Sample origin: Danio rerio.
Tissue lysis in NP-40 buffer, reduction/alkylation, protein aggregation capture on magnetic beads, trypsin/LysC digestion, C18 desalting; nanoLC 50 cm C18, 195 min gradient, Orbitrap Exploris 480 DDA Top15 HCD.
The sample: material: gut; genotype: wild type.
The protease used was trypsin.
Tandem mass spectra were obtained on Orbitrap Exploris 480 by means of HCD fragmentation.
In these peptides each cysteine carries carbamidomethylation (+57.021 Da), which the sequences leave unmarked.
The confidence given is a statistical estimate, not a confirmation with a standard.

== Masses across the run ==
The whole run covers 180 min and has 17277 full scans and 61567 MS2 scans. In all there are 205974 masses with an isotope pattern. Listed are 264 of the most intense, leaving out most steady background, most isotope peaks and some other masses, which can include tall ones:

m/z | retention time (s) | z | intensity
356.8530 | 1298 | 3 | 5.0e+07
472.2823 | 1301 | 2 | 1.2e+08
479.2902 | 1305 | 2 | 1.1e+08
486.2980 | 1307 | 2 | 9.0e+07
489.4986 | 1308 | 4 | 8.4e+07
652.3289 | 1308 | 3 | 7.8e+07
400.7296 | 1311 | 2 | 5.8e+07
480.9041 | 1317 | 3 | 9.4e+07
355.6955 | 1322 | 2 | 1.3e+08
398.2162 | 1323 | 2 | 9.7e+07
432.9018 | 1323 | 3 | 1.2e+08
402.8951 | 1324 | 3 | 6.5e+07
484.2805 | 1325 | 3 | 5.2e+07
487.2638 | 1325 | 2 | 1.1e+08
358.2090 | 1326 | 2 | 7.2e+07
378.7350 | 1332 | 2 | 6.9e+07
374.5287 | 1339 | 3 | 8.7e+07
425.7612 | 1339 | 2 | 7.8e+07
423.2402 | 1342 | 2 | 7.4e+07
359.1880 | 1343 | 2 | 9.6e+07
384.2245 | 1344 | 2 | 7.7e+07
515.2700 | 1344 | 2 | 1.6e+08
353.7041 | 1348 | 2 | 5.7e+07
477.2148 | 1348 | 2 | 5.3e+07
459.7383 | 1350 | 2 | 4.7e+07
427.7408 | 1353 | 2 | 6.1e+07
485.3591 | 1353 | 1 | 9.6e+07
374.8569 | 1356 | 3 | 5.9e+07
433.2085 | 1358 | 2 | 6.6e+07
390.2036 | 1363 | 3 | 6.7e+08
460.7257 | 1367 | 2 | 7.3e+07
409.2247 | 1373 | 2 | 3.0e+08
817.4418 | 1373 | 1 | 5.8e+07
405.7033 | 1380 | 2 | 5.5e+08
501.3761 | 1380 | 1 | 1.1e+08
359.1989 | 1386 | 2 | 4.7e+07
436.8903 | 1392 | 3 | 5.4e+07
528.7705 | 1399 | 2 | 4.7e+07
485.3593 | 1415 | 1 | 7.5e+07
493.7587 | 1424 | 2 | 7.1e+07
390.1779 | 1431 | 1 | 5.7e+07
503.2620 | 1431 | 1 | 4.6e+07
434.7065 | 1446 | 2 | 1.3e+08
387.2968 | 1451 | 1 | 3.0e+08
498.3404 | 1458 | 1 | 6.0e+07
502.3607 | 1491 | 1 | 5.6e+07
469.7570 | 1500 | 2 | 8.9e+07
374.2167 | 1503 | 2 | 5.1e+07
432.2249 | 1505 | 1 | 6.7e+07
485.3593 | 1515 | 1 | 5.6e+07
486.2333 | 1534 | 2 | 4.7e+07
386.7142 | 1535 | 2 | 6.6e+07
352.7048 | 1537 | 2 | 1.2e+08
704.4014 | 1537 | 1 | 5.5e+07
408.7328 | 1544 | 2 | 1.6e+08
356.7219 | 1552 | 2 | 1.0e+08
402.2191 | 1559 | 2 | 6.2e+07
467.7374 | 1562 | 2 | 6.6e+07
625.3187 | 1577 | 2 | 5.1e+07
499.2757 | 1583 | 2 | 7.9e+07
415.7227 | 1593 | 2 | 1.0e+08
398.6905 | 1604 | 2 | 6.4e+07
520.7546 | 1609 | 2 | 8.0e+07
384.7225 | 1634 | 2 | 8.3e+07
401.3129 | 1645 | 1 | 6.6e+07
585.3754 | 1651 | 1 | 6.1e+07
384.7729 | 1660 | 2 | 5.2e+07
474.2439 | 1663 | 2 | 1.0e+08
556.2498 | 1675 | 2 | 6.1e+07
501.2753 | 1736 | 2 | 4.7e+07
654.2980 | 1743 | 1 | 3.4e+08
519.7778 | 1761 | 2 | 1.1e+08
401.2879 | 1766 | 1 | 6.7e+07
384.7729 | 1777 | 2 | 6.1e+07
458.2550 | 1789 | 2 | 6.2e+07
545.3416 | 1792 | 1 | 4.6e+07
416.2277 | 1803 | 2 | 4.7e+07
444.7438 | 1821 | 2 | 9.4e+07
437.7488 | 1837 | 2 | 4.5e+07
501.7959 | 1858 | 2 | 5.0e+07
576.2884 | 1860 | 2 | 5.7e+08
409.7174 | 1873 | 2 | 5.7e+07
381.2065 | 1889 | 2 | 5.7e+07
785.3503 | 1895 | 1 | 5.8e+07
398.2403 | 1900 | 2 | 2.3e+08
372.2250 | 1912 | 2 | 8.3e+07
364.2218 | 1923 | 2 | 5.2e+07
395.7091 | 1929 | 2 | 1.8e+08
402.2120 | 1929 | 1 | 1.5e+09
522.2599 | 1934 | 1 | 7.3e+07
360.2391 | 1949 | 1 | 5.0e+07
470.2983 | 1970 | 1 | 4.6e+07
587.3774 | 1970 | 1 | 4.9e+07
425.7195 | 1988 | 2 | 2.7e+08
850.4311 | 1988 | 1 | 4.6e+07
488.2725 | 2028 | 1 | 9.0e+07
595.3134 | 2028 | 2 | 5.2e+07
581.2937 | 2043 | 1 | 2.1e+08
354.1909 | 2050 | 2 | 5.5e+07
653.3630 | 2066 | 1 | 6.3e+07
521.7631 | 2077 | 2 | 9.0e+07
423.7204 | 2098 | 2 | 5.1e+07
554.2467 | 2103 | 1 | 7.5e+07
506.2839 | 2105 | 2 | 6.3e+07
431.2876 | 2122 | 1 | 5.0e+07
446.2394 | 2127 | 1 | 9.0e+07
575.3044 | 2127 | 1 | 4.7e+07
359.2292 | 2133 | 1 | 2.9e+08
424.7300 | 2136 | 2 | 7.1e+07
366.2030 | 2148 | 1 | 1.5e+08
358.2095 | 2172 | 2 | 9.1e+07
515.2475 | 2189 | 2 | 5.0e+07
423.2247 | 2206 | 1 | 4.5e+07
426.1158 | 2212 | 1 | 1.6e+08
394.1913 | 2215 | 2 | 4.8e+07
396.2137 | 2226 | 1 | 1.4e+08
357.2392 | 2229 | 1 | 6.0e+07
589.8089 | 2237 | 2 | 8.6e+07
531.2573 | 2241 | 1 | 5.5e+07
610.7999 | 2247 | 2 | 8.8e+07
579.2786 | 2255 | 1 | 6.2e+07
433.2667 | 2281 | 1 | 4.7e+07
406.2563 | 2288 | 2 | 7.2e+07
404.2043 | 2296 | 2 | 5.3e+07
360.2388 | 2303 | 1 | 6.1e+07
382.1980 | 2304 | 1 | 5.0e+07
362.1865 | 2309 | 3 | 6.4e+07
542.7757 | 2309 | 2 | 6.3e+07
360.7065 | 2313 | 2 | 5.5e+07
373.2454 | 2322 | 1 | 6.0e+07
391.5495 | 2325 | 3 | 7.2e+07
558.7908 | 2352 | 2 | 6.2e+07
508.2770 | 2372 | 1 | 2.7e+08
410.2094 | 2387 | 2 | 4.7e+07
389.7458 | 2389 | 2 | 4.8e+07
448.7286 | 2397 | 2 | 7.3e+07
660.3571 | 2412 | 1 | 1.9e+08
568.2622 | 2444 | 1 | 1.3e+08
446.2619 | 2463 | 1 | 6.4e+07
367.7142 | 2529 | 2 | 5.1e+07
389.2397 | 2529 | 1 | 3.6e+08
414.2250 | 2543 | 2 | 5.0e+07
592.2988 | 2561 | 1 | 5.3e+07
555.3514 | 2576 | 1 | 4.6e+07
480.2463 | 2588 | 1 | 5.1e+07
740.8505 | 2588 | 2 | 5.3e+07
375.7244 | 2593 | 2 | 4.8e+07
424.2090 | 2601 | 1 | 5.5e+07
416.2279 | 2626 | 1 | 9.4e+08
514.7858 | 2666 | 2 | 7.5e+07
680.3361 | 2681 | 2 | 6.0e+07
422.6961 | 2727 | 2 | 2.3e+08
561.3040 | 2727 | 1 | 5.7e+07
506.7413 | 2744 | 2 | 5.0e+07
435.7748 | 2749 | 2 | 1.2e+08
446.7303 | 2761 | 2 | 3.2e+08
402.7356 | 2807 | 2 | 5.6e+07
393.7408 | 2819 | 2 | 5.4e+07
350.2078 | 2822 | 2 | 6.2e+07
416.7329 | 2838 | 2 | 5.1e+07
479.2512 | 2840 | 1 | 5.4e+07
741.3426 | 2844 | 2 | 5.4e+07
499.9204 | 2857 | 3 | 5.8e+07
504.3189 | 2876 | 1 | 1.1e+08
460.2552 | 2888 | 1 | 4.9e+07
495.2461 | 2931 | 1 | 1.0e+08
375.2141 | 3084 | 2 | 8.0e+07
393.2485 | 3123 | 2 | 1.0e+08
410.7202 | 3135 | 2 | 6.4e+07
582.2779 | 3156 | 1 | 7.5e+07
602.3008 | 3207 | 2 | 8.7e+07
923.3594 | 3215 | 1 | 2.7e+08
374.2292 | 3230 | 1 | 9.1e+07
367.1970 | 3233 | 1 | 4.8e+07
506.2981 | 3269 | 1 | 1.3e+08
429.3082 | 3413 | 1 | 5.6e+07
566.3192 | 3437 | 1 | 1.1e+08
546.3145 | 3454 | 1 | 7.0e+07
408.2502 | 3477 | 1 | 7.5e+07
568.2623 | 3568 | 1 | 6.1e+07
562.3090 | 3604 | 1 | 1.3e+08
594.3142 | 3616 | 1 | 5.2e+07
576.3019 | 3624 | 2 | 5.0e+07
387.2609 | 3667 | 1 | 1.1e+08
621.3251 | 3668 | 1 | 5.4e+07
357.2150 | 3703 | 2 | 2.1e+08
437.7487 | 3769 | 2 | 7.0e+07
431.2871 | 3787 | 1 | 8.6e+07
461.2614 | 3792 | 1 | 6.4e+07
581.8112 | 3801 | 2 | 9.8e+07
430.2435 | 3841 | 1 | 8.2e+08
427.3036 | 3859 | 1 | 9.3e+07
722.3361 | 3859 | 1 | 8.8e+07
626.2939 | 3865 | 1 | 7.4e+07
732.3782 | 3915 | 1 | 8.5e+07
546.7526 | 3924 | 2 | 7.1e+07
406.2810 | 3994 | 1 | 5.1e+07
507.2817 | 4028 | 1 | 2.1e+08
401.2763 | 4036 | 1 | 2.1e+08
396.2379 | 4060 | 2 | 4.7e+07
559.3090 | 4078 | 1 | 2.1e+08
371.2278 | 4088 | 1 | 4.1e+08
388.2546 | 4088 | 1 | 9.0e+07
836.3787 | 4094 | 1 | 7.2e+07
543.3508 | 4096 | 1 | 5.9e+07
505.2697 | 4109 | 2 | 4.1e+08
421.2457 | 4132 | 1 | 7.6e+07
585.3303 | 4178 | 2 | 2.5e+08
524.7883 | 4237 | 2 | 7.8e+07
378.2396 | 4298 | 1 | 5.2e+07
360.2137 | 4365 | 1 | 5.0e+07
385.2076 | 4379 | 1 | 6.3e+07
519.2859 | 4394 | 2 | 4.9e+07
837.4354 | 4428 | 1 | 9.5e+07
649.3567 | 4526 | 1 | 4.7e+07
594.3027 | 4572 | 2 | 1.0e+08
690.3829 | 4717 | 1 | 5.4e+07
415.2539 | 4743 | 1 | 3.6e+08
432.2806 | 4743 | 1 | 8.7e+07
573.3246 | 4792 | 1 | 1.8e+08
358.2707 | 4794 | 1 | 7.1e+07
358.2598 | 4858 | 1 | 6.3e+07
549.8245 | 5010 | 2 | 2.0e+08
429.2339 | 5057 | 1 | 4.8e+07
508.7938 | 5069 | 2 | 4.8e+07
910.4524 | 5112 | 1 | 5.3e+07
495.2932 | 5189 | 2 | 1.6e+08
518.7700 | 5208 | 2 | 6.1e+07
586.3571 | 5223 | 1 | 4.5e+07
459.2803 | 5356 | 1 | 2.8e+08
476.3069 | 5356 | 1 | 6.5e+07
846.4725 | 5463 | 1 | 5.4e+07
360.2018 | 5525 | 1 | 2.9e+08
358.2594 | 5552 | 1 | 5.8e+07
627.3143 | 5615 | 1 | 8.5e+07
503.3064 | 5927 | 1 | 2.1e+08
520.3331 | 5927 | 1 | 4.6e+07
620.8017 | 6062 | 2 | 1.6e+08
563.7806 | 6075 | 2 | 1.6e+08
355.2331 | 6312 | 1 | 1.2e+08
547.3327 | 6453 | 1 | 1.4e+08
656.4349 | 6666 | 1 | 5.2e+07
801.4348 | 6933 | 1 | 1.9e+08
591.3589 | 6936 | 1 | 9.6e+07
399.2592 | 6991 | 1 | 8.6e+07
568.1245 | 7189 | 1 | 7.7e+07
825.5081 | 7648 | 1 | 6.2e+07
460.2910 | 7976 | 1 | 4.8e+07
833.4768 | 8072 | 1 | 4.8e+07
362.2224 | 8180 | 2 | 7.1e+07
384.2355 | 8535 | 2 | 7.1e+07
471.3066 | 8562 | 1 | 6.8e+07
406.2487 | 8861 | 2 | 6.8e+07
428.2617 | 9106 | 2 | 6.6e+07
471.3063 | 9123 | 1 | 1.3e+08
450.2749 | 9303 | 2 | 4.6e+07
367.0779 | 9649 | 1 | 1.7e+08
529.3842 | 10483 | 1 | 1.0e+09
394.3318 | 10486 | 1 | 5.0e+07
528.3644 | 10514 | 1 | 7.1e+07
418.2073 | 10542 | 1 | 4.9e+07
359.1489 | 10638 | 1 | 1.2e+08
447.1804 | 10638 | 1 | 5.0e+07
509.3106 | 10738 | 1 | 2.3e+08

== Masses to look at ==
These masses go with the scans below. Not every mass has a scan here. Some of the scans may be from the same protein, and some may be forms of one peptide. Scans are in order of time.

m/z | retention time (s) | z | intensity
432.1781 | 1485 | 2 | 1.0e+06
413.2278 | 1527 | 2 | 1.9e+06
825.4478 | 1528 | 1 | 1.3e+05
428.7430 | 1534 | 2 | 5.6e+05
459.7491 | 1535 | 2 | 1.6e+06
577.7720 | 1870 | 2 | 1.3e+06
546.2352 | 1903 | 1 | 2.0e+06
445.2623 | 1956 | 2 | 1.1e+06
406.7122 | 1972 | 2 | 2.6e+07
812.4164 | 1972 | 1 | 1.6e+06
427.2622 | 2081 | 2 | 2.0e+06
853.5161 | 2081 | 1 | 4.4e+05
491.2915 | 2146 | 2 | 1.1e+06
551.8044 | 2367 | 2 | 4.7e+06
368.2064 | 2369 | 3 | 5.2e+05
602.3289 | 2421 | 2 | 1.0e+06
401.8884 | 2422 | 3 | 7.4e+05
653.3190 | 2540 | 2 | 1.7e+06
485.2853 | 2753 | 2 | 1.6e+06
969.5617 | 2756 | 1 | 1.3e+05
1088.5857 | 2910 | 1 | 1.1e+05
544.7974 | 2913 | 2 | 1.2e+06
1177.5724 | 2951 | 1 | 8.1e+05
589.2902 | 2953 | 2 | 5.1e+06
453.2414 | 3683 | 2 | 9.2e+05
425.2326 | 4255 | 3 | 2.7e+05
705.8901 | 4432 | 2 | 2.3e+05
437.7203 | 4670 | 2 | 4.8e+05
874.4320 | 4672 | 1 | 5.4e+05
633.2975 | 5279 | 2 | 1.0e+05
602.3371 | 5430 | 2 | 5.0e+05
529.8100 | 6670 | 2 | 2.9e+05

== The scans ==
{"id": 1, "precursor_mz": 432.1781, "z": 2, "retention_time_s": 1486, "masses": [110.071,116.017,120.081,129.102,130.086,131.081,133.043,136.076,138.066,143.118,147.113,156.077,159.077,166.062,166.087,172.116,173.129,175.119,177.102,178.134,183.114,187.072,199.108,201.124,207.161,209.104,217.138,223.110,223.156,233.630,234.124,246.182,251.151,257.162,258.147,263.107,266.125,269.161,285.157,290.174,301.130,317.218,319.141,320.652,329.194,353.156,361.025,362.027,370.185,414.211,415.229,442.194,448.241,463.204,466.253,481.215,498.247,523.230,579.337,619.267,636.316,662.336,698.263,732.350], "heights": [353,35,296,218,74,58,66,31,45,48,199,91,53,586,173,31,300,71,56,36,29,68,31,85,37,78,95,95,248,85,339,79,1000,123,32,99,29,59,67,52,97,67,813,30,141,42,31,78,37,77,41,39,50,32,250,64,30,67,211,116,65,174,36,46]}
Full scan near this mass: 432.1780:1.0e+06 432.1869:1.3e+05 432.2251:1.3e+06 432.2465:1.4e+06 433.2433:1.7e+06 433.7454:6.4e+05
Fragment ions: y1 +F at 166.087, y2 +G at 223.110, b2 +AH at 209.104, b3 +G at 266.125, b4 +S at 353.156, b5 +Q at 481.215, b7 +CG at 698.263, b5-H2O at 463.204, imm H at 110.071, imm F at 120.081, imm C(cam) at 133.043
Call: AHGSQCGF [0.80]
Source protein: Aldehyde oxidase 6 (aox6, F1Q5R8), if the peptide is right

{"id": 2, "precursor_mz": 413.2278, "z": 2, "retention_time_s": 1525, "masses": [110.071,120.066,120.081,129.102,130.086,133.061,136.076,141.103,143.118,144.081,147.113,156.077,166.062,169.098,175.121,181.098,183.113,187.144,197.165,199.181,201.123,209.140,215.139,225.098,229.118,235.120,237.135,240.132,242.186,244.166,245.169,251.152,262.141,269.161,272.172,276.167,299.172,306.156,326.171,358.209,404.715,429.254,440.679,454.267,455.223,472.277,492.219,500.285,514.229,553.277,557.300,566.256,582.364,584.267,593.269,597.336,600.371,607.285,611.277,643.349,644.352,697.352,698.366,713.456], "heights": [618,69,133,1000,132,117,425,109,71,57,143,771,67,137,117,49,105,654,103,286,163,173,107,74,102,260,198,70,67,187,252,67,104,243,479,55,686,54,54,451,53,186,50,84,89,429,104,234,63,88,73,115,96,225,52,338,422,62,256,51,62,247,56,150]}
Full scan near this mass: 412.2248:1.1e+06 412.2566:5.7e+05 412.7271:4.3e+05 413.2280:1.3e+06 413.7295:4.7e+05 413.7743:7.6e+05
Fragment ions: y1 +K at 147.113, y4 +PGG at 358.209, y6 +AA at 500.285, y7 +P at 597.336, y7²⁺ at 299.172, b2 +LD at 229.118, b3 +P at 326.171, y1-H2O at 129.102, y1-NH3 at 130.086, a2 at 201.123, precursor-NH3²⁺ at 404.715
Call: LDPAAPGGK [0.95]
Source protein: Aldehyde oxidase 6 (aox6, F1Q5R8)

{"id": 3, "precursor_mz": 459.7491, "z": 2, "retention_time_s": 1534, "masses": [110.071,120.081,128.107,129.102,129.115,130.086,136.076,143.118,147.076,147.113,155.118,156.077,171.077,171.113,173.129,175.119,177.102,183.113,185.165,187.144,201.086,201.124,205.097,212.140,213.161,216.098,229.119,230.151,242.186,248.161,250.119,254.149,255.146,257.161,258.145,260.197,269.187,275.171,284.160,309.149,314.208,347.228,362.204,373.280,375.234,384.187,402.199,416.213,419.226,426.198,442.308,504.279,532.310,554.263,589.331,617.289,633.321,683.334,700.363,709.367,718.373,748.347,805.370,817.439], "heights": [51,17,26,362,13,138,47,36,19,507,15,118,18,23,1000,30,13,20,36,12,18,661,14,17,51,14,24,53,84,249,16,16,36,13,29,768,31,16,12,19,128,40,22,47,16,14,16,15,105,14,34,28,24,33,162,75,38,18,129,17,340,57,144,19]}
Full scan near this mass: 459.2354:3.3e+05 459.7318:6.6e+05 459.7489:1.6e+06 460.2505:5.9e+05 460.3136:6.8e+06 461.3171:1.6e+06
Fragment ions: y1 +K at 147.113, y2 +T at 248.161, y3 +N at 362.204, y4 +G at 419.226, y5 +I at 532.310, y6 +G at 589.331, y7 +E at 718.373, y8 +V at 817.439, b2 +TV at 201.124, y1-H2O at 129.102, y1-NH3 at 130.086, y2-H2O at 230.151, y4-NH3 at 402.199, y5-NH3²⁺ at 258.145, y7-H2O at 700.363, b2-H2O at 183.113, a2 at 173.129, int. GI-CO at 143.118, int. GI at 171.113, int. NT at 216.098, int. VE at 229.119
Call: TVEGIGNTK [0.99]
Source protein: Aldehyde oxidase 6 (aox6, F1Q5R8)

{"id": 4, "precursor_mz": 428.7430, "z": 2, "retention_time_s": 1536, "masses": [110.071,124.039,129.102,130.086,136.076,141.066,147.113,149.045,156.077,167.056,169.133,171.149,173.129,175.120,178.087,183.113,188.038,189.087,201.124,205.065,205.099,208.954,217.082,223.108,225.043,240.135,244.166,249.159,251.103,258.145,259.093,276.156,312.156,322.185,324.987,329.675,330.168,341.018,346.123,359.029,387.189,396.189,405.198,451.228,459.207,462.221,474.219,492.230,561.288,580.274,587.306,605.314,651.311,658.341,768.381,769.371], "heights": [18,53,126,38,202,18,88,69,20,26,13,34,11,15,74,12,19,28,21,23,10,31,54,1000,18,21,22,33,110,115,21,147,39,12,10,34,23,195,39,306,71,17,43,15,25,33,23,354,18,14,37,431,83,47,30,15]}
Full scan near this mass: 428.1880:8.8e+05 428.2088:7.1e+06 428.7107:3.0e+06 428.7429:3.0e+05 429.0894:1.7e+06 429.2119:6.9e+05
Fragment ions: y1 +K at 147.113, y2 +E at 276.156, y3 +E at 405.198, y4 +G at 462.221, y5 +V at 561.288, y6 +P at 658.341, y6²⁺ at 329.675, y1-H2O at 129.102, y1-NH3 at 130.086, y2-H2O at 258.145, y3-H2O at 387.189, a2 at 171.149
Call: VVPVGEEK [0.99]
Source protein: Aldehyde oxidase 6 (aox6, F1Q5R8)

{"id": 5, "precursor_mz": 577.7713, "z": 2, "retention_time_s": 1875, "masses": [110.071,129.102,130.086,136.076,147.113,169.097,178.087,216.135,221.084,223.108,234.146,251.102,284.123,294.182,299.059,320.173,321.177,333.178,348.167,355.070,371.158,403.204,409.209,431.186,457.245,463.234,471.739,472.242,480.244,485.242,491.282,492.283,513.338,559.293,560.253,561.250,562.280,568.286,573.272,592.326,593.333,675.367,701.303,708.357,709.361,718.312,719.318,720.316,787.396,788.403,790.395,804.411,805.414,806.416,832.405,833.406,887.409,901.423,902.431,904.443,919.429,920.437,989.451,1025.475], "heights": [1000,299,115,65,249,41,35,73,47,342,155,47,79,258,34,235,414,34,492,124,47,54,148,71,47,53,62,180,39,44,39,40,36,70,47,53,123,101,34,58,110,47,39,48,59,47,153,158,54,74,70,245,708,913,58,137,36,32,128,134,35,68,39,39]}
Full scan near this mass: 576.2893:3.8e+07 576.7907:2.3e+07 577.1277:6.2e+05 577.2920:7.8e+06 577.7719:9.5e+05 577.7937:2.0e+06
Fragment ions: y1 +K at 147.113, y3 +DA at 333.178, y5 +TQ at 562.280, y6 +I at 675.367, y7 +D at 790.395, y8 +N at 904.443, b2 +SY at 251.102, y1-H2O at 129.102, y1-NH3 at 130.086, y8-NH3 at 887.409, a2 at 223.108, imm Y at 136.076
Call: SYNDITQDAK [0.90]
Source protein: Beta-glucuronidase (gusb, F1QGS9)

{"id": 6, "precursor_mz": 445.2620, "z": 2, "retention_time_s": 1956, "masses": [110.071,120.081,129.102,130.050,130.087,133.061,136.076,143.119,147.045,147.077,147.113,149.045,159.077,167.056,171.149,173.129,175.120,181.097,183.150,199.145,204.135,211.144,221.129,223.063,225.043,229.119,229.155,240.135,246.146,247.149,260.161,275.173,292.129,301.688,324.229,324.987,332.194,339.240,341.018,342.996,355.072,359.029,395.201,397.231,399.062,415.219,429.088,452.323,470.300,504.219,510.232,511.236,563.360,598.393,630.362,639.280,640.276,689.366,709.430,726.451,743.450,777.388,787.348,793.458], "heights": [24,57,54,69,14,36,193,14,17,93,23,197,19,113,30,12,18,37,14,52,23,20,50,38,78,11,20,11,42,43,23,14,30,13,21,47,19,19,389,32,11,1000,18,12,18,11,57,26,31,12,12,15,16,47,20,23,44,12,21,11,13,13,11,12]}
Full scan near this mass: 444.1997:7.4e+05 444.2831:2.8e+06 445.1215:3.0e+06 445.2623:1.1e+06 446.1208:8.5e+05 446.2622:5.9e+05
Fragment ions: y1 +Q at 147.077, y2 +I at 260.161, y4 +PI at 470.300, y5 +K at 598.393, y6 +Q at 726.451, b2 +YQ at 292.129, b5 +KPI at 630.362, b6 +I at 743.450, y1-NH3 at 130.050, y6-NH3 at 709.430, imm Y at 136.076
Call: YQKPIIQ [0.65]
Source protein: Beta-glucuronidase (gusb, F1QGS9), if the peptide is right

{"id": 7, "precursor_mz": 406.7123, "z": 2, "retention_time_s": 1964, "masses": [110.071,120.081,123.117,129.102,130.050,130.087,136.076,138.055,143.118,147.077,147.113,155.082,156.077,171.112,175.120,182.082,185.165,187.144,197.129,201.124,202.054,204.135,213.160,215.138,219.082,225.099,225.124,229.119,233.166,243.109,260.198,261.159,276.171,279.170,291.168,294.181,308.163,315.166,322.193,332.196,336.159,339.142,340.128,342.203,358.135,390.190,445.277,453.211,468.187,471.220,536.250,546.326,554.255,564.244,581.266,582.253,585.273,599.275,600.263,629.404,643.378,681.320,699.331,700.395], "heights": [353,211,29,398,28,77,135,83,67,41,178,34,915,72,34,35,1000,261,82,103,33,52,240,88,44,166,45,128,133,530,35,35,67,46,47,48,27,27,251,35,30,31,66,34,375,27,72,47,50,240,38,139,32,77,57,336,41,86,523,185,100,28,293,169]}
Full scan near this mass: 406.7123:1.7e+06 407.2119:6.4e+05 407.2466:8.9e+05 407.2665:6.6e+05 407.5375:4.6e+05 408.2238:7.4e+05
Fragment ions: y1 +H at 156.077, y2 +S at 243.109, y3 +D at 358.135, y4 +I at 471.220, y5 +E at 600.263, y6 +V at 699.331, b2 +IV at 213.160, b3 +E at 342.203, y2-H2O at 225.099, y3-H2O at 340.128, y4-H2O at 453.211, y5-H2O at 582.253, y6-H2O at 681.320, a2 at 185.165, int. VE-CO at 201.124, int. VE at 229.119, imm H at 110.071
Call: IVEIDSH [0.99]
Source protein: Proteasome subunit alpha type (psma5, Q6TGV6)

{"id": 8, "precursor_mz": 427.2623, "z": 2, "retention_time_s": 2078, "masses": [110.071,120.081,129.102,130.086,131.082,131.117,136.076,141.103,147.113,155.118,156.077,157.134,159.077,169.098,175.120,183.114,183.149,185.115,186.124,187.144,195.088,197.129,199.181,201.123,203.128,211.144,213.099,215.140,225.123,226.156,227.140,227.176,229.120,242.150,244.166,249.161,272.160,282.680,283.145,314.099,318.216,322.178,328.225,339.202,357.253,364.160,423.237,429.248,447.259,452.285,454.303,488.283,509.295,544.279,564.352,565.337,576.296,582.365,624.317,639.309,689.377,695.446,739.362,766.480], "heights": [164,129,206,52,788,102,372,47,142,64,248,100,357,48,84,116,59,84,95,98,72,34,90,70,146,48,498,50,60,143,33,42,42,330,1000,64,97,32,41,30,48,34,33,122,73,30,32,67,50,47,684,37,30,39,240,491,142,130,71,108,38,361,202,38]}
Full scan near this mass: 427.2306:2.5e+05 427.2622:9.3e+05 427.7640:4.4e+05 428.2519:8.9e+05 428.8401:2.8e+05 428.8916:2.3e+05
Fragment ions: y1 +K at 147.113, y2 +P at 244.166, y3 +L at 357.253, y4 +P at 454.303, y5 +Q at 582.365, y6 +I at 695.446, y7 +A at 766.480, b2 +SA at 159.077, b3 +I at 272.160, y1-H2O at 129.102, y1-NH3 at 130.086, y2-H2O at 226.156, y2-NH3 at 227.140, y5-NH3 at 565.337, a2 at 131.082, int. PL-CO at 183.149, int. PL at 211.144, int. IQ at 242.150, int. IQP at 339.202, int. IQPL at 452.285
Call: SAIQPLPK [0.99]
Source protein: Aldehyde oxidase 6 (aox6, F1Q5R8)

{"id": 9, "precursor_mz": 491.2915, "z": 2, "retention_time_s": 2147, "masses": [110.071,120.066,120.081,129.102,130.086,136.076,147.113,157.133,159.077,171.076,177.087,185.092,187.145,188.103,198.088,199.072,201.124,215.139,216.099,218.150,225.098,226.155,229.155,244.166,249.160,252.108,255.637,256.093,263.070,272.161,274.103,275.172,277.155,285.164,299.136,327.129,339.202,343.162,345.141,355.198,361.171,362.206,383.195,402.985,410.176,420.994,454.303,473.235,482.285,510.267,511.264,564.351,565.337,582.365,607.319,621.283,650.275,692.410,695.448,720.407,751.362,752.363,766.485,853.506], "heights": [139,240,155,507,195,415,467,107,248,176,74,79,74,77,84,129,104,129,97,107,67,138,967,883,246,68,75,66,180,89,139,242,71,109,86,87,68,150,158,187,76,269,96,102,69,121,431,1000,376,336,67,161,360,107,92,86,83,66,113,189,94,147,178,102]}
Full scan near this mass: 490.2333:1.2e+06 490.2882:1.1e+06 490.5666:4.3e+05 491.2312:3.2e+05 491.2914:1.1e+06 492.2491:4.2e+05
Compared with scan 8, this peptide measures about 128.06 Da heavier. The peaks in common include scan 8's y1, y2, y4, y5, y6 and y7.
Fragment ions: y1 +K at 147.113, y2 +P at 244.166, y4 +PL at 454.303, y5 +Q at 582.365, y6 +I at 695.448, y7 +A at 766.485, b2 +QS at 216.099, y1-H2O at 129.102, y1-NH3 at 130.086, y2-H2O at 226.155, y5-NH3 at 565.337, b2-H2O at 198.088, b2-NH3 at 199.072, b4-NH3 at 383.195, b5-H2O at 510.267, b6-H2O at 607.319, b7-H2O at 720.407, a2 at 188.103, precursor-H2O²⁺ at 482.285, int. SAI at 272.161, int. IQP at 339.202
Call: QSAIQPLPK [0.99]
Source protein: Aldehyde oxidase 6 (aox6, F1Q5R8)

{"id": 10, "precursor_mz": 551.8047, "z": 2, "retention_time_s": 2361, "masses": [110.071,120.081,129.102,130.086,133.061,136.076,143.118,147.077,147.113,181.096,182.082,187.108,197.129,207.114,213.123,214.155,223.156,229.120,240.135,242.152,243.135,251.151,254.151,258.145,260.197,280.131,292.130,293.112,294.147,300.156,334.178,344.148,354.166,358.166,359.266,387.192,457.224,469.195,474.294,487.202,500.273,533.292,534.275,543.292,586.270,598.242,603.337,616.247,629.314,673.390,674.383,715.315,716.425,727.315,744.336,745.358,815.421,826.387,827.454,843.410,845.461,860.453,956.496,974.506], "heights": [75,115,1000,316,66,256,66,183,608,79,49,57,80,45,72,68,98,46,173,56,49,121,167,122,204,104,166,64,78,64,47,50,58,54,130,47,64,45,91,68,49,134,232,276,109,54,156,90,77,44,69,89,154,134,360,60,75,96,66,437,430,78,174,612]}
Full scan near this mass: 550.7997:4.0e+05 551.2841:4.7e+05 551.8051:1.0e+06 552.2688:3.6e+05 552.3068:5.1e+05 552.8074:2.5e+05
Fragment ions: y1 +K at 147.113, y2 +I at 260.197, y3 +V at 359.266, y4 +D at 474.294, y5 +E at 603.337, y6 +L at 716.425, y7 +E at 845.461, y8 +E at 974.506, b2 +KE at 258.145, b3 +E at 387.192, b4 +L at 500.273, b5 +E at 629.314, b6 +D at 744.336, b7 +V at 843.410, b8 +I at 956.496, y1-H2O at 129.102, y1-NH3 at 130.086, y7-H2O at 827.454, b2-H2O at 240.135, b6-NH3 at 727.315, b7-NH3 at 826.387, a7 at 815.421, precursor-NH3²⁺ at 543.292, int. EL at 243.135, int. EDV at 344.148, int. ELED at 487.202
Call: KEELEDVIK [0.99]
Source protein: Proteasome subunit alpha type (psma5, Q6TGV6)

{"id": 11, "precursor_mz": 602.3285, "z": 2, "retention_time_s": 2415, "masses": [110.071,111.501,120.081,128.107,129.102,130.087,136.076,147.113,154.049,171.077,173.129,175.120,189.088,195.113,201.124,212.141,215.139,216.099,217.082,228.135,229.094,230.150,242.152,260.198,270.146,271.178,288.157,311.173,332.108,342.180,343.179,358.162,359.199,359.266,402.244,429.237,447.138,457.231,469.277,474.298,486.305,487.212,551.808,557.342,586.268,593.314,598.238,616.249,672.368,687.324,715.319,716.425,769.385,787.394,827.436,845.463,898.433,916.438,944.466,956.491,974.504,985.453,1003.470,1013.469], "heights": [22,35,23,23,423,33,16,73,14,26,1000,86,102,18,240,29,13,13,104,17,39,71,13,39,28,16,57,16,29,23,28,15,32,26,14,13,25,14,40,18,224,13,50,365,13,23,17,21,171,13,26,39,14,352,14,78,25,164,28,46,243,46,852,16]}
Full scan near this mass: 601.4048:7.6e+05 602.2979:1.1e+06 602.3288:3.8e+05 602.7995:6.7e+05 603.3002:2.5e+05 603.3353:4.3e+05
Against scan 10, this peptide measures about 101.05 Da heavier. The peaks in common include that scan's y1, y2, y3, y4, y6, y7 and y8. Moved by the same mass: that scan's b2 to 359.199 (b3 here), b7 to 944.466 (b8 here).
Fragment ions: y1 +K at 147.113, y2 +I at 260.198, y3 +V at 359.266, y4 +D at 474.298, y6 +LE at 716.425, y7 +E at 845.463, y8 +E at 974.504, y9²⁺ +K at 551.808, b2 +TK at 230.150, b3 +E at 359.199, b8 at 944.466, y1-H2O at 129.102, y1-NH3 at 130.087, y7-H2O at 827.436, y8-H2O at 956.491, b2-H2O at 212.141, precursor-H2O²⁺ at 593.314
Call: TKEELEDVIK [0.90]
Source protein: Proteasome subunit alpha type (psma5, Q6TGV6)

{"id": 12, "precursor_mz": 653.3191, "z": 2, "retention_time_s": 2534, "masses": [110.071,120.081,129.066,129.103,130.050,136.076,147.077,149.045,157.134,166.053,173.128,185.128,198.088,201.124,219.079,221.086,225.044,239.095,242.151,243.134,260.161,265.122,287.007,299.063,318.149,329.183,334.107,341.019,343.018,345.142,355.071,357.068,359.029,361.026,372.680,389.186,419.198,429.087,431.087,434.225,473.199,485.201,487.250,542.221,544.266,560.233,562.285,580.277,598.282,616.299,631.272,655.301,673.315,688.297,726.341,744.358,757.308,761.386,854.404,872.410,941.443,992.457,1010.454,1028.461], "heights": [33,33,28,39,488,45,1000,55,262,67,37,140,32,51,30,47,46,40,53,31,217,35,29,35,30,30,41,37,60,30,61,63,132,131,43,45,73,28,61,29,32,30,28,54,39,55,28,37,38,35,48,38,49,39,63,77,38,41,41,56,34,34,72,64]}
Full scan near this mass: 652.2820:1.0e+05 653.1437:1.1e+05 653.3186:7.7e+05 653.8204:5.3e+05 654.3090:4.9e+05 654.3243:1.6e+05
Fragment ions: y1 +Q at 147.077, y2 +L at 260.161, y4 +SS at 434.225, y5 +Q at 562.285, b2 +AI at 185.128, b3 +G at 242.151, b4 +S at 329.183, b6 +AS at 487.250, b7 +E at 616.299, b8 +G at 673.315, b9 +A at 744.358, b10 +Q at 872.410, y1-H2O at 129.066, y1-NH3 at 130.050, y2-NH3 at 243.134, y5-H2O at 544.266, b7-H2O at 598.282, b8-H2O at 655.301, b9-H2O at 726.341, b10-H2O at 854.404, b11-H2O at 941.443, b12-H2O at 1028.461, a2 at 157.134, int. SL-CO at 173.128, int. SL at 201.124, int. ASEG at 345.142
Call: AIGSASEGAQSSLQ [0.99]
Source protein: Proteasome subunit alpha type (psma5, Q6TGV6)

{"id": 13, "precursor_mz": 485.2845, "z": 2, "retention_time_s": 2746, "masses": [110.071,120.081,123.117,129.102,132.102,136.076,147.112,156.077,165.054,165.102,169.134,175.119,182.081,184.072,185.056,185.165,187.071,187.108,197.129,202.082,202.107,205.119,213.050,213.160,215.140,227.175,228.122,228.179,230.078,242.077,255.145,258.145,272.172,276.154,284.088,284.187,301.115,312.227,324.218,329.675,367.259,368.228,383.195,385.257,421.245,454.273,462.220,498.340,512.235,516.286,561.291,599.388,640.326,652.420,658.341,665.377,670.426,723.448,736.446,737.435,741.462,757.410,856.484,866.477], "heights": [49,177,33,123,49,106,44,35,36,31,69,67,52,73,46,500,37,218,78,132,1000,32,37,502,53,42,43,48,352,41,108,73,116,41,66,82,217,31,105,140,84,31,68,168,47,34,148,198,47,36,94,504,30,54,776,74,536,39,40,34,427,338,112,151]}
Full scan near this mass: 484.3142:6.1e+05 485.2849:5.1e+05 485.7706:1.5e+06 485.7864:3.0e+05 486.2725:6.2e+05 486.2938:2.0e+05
Compared with scan 4, the neutral mass is about 113.08 Da heavier. The peaks in common include that scan's y1, y2, y4, y5, y6 and y6²⁺.
Fragment ions: y1 +K at 147.112, y2 +E at 276.154, y4 +GE at 462.220, y5 +V at 561.291, y6 +P at 658.341, y6²⁺ at 329.675, y7 +V at 757.410, y8 +V at 856.484, b2 +LV at 213.160, b3 +V at 312.227, y1-H2O at 129.102, y2-H2O at 258.145, y6-H2O at 640.326, a2 at 185.165, int. PVGE at 383.195, int. PVGEE at 512.235
Call: LVVPVGEEK [0.99]
Source protein: Aldehyde oxidase 6 (aox6, F1Q5R8)

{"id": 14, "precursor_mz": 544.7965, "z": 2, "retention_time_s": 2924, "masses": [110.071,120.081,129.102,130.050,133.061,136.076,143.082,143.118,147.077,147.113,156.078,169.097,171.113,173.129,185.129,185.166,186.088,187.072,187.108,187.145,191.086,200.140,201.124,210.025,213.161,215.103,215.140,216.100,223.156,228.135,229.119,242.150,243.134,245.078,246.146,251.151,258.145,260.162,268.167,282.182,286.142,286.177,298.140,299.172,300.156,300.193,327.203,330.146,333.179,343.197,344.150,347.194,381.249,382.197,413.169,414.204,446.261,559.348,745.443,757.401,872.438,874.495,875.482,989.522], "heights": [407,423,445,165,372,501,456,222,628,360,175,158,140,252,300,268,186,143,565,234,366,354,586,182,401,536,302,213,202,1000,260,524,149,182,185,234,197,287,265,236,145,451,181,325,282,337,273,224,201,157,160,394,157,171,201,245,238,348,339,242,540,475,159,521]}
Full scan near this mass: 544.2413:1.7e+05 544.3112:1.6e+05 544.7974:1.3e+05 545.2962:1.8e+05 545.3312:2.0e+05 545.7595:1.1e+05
Fragment ions: y1 +K at 147.113, y3 +AE at 347.194, y4 +V at 446.261, y5 +L at 559.348, y7 +SV at 745.443, y8 +E at 874.495, y9 +D at 989.522, b2 +VD at 215.103, b3 +E at 344.150, y1-H2O at 129.102, y2-H2O at 258.145, b4-H2O at 413.169, a2 at 187.108, int. SVL-H2O at 282.182, int. VAE at 300.156, int. SVL at 300.193
Call: VDESVLVAEK [0.99]
Source protein: Aldehyde oxidase 6 (aox6, F1Q5R8)

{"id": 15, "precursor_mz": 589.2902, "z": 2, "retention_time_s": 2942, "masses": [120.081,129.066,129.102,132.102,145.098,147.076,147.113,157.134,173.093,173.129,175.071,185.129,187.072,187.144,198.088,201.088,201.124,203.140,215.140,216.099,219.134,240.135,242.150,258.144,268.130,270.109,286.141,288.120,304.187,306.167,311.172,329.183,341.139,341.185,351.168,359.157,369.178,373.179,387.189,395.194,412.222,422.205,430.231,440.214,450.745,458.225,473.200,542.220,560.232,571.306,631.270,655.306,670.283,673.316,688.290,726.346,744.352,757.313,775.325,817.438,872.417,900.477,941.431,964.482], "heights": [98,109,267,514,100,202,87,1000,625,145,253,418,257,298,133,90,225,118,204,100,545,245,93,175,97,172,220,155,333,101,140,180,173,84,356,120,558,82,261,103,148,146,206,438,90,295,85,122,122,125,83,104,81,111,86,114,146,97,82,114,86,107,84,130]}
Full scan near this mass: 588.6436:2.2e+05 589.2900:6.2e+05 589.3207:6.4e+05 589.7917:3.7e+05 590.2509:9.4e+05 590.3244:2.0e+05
Relative to scan 12, this peptide measures about 128.06 Da lighter. Recurring here: scan 12's b2, b3, b4, b8, b9 and b10. Moved by the same mass: scan 12's y2 to 132.102 (y1 here), y4 to 306.167 (y3 here).
Fragment ions: y1 +L at 132.102, y2 +S at 219.134, y3 +S at 306.167, b2 +AI at 185.129, b3 +G at 242.150, b4 +S at 329.183, b8 at 673.316, b9 +A at 744.352, b10 +Q at 872.417, y2-H2O at 201.124, b4-H2O at 311.172, b8-H2O at 655.306, b9-H2O at 726.346, b11-H2O at 941.431, a2 at 157.134, int. GSA-H2O at 198.088, int. GSA at 216.099, int. IGS-H2O at 240.135, int. IGS at 258.144, int. ASE-H2O at 270.109, int. ASE at 288.120
Call: AIGSASEGAQSSL [0.99]
Source protein: Proteasome subunit alpha type (psma5, Q6TGV6)

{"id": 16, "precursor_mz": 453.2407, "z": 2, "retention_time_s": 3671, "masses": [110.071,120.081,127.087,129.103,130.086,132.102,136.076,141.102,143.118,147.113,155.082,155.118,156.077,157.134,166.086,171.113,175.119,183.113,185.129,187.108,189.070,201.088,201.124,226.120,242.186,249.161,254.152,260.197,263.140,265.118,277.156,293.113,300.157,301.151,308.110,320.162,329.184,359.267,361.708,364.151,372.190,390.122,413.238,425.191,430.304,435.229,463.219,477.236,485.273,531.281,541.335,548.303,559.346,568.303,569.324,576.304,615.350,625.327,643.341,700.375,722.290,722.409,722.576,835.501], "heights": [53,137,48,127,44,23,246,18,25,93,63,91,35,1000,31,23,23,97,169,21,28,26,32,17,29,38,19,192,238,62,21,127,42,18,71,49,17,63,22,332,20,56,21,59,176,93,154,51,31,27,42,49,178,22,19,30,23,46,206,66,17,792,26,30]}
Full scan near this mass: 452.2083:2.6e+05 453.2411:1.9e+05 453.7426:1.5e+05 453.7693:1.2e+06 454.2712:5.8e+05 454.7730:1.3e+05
Fragment ions: y1 +F at 166.086, y2 +P at 263.140, y3 +G at 320.162, b4 at 372.190, b5 +L at 485.273, b7 +TG at 643.341, b2-H2O at 226.120, b7-H2O at 625.327, a7 at 615.350, imm F at 120.081
Call: KDAGLTGPF [0.85]
Source protein: Aldehyde oxidase 6 (aox6, F1Q5R8)

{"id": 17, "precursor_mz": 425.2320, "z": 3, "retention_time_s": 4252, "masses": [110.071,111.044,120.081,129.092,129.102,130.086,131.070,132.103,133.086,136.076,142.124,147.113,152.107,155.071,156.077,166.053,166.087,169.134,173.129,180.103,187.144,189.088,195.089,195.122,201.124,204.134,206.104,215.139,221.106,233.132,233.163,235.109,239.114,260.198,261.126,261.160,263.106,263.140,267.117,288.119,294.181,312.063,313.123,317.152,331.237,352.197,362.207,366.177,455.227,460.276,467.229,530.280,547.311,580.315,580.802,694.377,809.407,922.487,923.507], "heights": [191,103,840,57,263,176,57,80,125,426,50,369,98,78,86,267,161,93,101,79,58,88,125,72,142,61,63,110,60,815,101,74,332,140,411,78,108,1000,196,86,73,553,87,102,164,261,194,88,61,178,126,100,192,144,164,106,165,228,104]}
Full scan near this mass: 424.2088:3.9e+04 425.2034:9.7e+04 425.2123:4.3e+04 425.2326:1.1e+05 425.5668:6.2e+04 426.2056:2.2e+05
Fragment ions: y1 +K at 147.113, y2 +L at 260.198, y3 +A at 331.237, y4 +E at 460.276, y5 +S at 547.311, y6 +F at 694.377, y7 +D at 809.407, y8 +I at 922.487, y9²⁺ +H at 530.280, y10²⁺ +T at 580.802, b2 +IT at 215.139, b3 +H at 352.197, b5 +ID at 580.315, y1-H2O at 129.102, y1-NH3 at 130.086, a2 at 187.144, int. SEA at 288.119, int. HID at 366.177, int. THID at 467.229, imm H at 110.071, imm F at 120.081
Call: ITHIDFSEALK [0.99]
Source protein: Aldehyde oxidase 6 (aox6, F1Q5R8)

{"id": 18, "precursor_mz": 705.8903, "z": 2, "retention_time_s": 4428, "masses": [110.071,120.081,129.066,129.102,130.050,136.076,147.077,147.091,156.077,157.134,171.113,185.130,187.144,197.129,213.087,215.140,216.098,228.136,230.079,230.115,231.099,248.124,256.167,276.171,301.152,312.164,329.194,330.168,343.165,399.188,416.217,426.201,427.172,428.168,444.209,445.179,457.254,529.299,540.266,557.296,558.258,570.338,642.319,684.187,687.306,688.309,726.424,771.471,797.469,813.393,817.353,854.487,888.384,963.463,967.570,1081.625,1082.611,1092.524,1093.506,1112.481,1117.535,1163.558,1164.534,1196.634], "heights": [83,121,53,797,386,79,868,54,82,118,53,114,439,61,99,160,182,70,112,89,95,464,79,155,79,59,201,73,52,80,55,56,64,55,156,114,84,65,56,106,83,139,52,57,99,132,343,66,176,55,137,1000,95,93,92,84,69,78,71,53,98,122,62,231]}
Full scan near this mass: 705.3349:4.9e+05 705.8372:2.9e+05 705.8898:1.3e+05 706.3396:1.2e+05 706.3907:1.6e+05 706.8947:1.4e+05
Fragment ions: y3 +PGR at 329.194, y4 +Q at 457.254, y5 +I at 570.338, y7 +GV at 726.424, y8 +A at 797.469, y9 +G at 854.487, y10 +I at 967.570, y11 +N at 1081.625, y12 +D at 1196.634, b2 +TI at 215.140, b3 +D at 330.168, b4 +N at 444.209, b5 +I at 557.296, y3-NH3 at 312.164, b2-H2O at 197.129, b4-H2O at 426.201, b5-NH3 at 540.266, a2 at 187.144, a4 at 416.217, a5 at 529.299, int. AGV at 228.136, int. IDN at 343.165
Call: TIDNIGAGVIQPGR [0.99]
Source protein: DNA-directed RNA polymerase II subunit RPB7 (polr2g, Q7ZW41)

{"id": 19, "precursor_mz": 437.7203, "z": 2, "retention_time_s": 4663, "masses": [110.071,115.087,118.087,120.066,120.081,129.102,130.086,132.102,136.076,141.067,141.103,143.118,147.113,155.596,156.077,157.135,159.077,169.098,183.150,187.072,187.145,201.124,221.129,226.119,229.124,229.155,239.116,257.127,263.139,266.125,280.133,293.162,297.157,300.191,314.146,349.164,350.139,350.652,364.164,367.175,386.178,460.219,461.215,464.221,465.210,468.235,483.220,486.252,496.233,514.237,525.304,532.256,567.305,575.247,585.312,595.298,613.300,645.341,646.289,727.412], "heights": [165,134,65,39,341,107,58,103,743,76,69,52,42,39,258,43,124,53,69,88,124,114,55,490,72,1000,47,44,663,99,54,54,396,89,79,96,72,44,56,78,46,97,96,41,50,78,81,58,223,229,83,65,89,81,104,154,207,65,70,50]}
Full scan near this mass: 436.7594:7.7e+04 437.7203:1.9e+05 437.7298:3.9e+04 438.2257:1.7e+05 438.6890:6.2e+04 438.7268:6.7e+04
Fragment ions: y1 +L at 132.102, y2 +P at 229.155, y3 +A at 300.191, y5 +PQ at 525.304, b2 +AD at 187.072, b3 +Y at 350.139, b5 +PQ at 575.247, b6 +A at 646.289, a2 at 159.077, int. PQA at 297.157, int. YPQA at 460.219, imm Y at 136.076
Call: ADYPQAPL [0.95]
Source protein: Aldehyde oxidase 6 (aox6, F1Q5R8)

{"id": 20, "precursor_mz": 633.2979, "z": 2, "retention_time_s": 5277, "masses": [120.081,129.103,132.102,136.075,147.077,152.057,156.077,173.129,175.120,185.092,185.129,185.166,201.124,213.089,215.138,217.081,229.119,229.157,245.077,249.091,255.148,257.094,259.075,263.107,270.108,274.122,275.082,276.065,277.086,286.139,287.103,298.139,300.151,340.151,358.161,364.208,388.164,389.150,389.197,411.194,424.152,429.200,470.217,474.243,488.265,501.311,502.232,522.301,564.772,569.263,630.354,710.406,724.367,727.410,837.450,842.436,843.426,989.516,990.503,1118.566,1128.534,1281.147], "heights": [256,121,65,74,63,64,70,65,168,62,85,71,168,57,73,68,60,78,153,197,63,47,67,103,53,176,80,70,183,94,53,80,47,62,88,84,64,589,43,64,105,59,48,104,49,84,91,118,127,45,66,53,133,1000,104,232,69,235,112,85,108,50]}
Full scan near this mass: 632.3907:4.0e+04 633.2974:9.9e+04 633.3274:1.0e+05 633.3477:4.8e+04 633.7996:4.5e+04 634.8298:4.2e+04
Fragment ions: y1 +R at 175.120, y4 +NLV at 501.311, y5 +E at 630.354, y6 +P at 727.410, y6²⁺ at 364.208, y7 +D at 842.436, y8 +F at 989.516, y9 +E at 1118.566, b2 +M[Oxidation]E at 277.086, b3 +F at 424.152, b2-CH4SO at 213.089, b2-H2O at 259.075, a2 at 249.091, imm F at 120.081
Call: M[Oxidation]EFDPENLVR [0.99]
Source protein: Aldehyde oxidase 6 (aox6, F1Q5R8)

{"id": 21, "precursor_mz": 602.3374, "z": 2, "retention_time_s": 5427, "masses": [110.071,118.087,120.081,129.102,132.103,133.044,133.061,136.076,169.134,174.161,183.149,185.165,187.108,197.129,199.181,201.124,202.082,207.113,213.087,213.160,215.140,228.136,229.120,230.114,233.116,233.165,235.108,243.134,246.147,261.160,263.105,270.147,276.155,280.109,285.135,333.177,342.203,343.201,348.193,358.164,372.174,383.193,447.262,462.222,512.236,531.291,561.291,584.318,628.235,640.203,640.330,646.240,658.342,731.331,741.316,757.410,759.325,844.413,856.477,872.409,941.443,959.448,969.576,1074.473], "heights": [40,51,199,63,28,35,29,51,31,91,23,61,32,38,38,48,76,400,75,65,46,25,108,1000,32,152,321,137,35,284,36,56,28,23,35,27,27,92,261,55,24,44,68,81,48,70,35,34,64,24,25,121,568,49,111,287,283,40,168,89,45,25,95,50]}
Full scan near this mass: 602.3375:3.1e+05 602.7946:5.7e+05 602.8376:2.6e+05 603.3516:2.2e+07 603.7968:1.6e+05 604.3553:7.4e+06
Against scan 13, this peptide measures about 234.11 Da heavier. Recurring here: scan 13's y2, y4, y5, y6, y7 and y8. Shifted by that mass: that scan's b2 to 447.262 (b4 here).
Fragment ions: y2 +EK at 276.155, y4 +GE at 462.222, y5 +V at 561.291, y6 +P at 658.342, y7 +V at 757.410, y8 +V at 856.477, y9 +L at 969.576, b2 +SF at 235.108, b3 +L at 348.193, b4 +V at 447.262, y1-H2O at 129.102, y6-H2O at 640.330, a2 at 207.113, int. PVGE at 383.193, int. PVGEE at 512.236, imm F at 120.081
Call: SFLVVPVGEEK [0.99]
Source protein: Aldehyde oxidase 6 (aox6, F1Q5R8)

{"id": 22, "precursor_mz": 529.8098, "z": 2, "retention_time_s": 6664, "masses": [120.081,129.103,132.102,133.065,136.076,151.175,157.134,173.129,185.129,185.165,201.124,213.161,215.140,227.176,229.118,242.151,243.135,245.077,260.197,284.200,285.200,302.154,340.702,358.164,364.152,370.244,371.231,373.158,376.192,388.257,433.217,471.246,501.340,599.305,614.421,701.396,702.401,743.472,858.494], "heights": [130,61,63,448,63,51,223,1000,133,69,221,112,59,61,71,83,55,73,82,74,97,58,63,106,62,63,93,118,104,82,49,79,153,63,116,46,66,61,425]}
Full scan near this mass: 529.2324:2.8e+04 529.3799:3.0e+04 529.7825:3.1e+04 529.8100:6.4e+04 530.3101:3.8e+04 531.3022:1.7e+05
Fragment ions: y2 +LK at 260.197, y3 +Q at 388.257, y4 +L at 501.340, y5 +L at 614.421, y6 +E at 743.472, y7 +D at 858.494, b2 +SL at 201.124, y1-H2O at 129.103, y3-H2O at 370.244, y3-NH3 at 371.231, a2 at 173.129, int. EL-CO at 215.140, int. LL at 227.176, int. LD at 229.118, int. LQ at 242.151, int. EL at 243.135, int. DE at 245.077, int. LDE at 358.164, int. LDEL at 471.246
Call: SLDELLQLK [0.99]
Source protein: Aldehyde oxidase 6 (aox6, F1Q5R8)

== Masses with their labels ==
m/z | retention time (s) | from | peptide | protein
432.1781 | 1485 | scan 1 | AHGSQCGF (uncertain) | aox6, if the peptide is right
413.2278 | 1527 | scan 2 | LDPAAPGGK | aox6
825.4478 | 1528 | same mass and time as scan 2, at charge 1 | LDPAAPGGK | aox6
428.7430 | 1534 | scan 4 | VVPVGEEK | aox6
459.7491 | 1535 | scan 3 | TVEGIGNTK | aox6
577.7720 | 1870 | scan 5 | SYNDITQDAK | gusb
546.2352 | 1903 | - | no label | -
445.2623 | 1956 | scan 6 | YQKPIIQ (uncertain) | gusb, if the peptide is right
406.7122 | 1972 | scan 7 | IVEIDSH | psma5
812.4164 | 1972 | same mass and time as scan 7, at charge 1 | IVEIDSH | psma5
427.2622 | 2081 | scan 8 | SAIQPLPK | aox6
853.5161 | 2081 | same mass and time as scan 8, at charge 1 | SAIQPLPK | aox6
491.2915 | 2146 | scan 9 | QSAIQPLPK | aox6
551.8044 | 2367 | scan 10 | KEELEDVIK | psma5
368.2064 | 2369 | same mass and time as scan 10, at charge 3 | KEELEDVIK | psma5
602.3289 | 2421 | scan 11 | TKEELEDVIK | psma5
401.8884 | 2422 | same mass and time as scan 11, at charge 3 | TKEELEDVIK | psma5
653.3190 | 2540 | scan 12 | AIGSASEGAQSSLQ | psma5
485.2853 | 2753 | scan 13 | LVVPVGEEK | aox6
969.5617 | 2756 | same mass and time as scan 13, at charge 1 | LVVPVGEEK | aox6
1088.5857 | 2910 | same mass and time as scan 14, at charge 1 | VDESVLVAEK | aox6
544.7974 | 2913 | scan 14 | VDESVLVAEK | aox6
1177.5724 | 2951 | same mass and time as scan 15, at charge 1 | AIGSASEGAQSSL | psma5
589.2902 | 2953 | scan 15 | AIGSASEGAQSSL | psma5
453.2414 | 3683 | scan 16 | KDAGLTGPF | aox6
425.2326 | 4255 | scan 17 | ITHIDFSEALK | aox6
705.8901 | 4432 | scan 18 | TIDNIGAGVIQPGR | polr2g
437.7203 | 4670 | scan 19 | ADYPQAPL | aox6
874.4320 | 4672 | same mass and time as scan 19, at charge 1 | ADYPQAPL | aox6
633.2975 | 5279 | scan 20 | M[Oxidation]EFDPENLVR | aox6
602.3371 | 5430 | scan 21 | SFLVVPVGEEK | aox6
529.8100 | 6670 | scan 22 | SLDELLQLK | aox6

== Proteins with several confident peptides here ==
- Scans 2, 3, 4, 8, 9, 13, 14, 16, 17, 19, 20, 21 and 22: 13 peptides of Aldehyde oxidase 6 (aox6, F1Q5R8). These scans cover residues 91-99, 244-260, 499-507, 545-553, 619-629, 752-762, 875-884, 961-970 and 1287-1295 of its 1338 residues. Scan 1 may belong here too.
- Scans 7, 10, 11, 12 and 15: 5 peptides of Proteasome subunit alpha type (psma5, Q6TGV6). These scans cover residues 67-73, 169-182 and 230-239 of its 241 residues.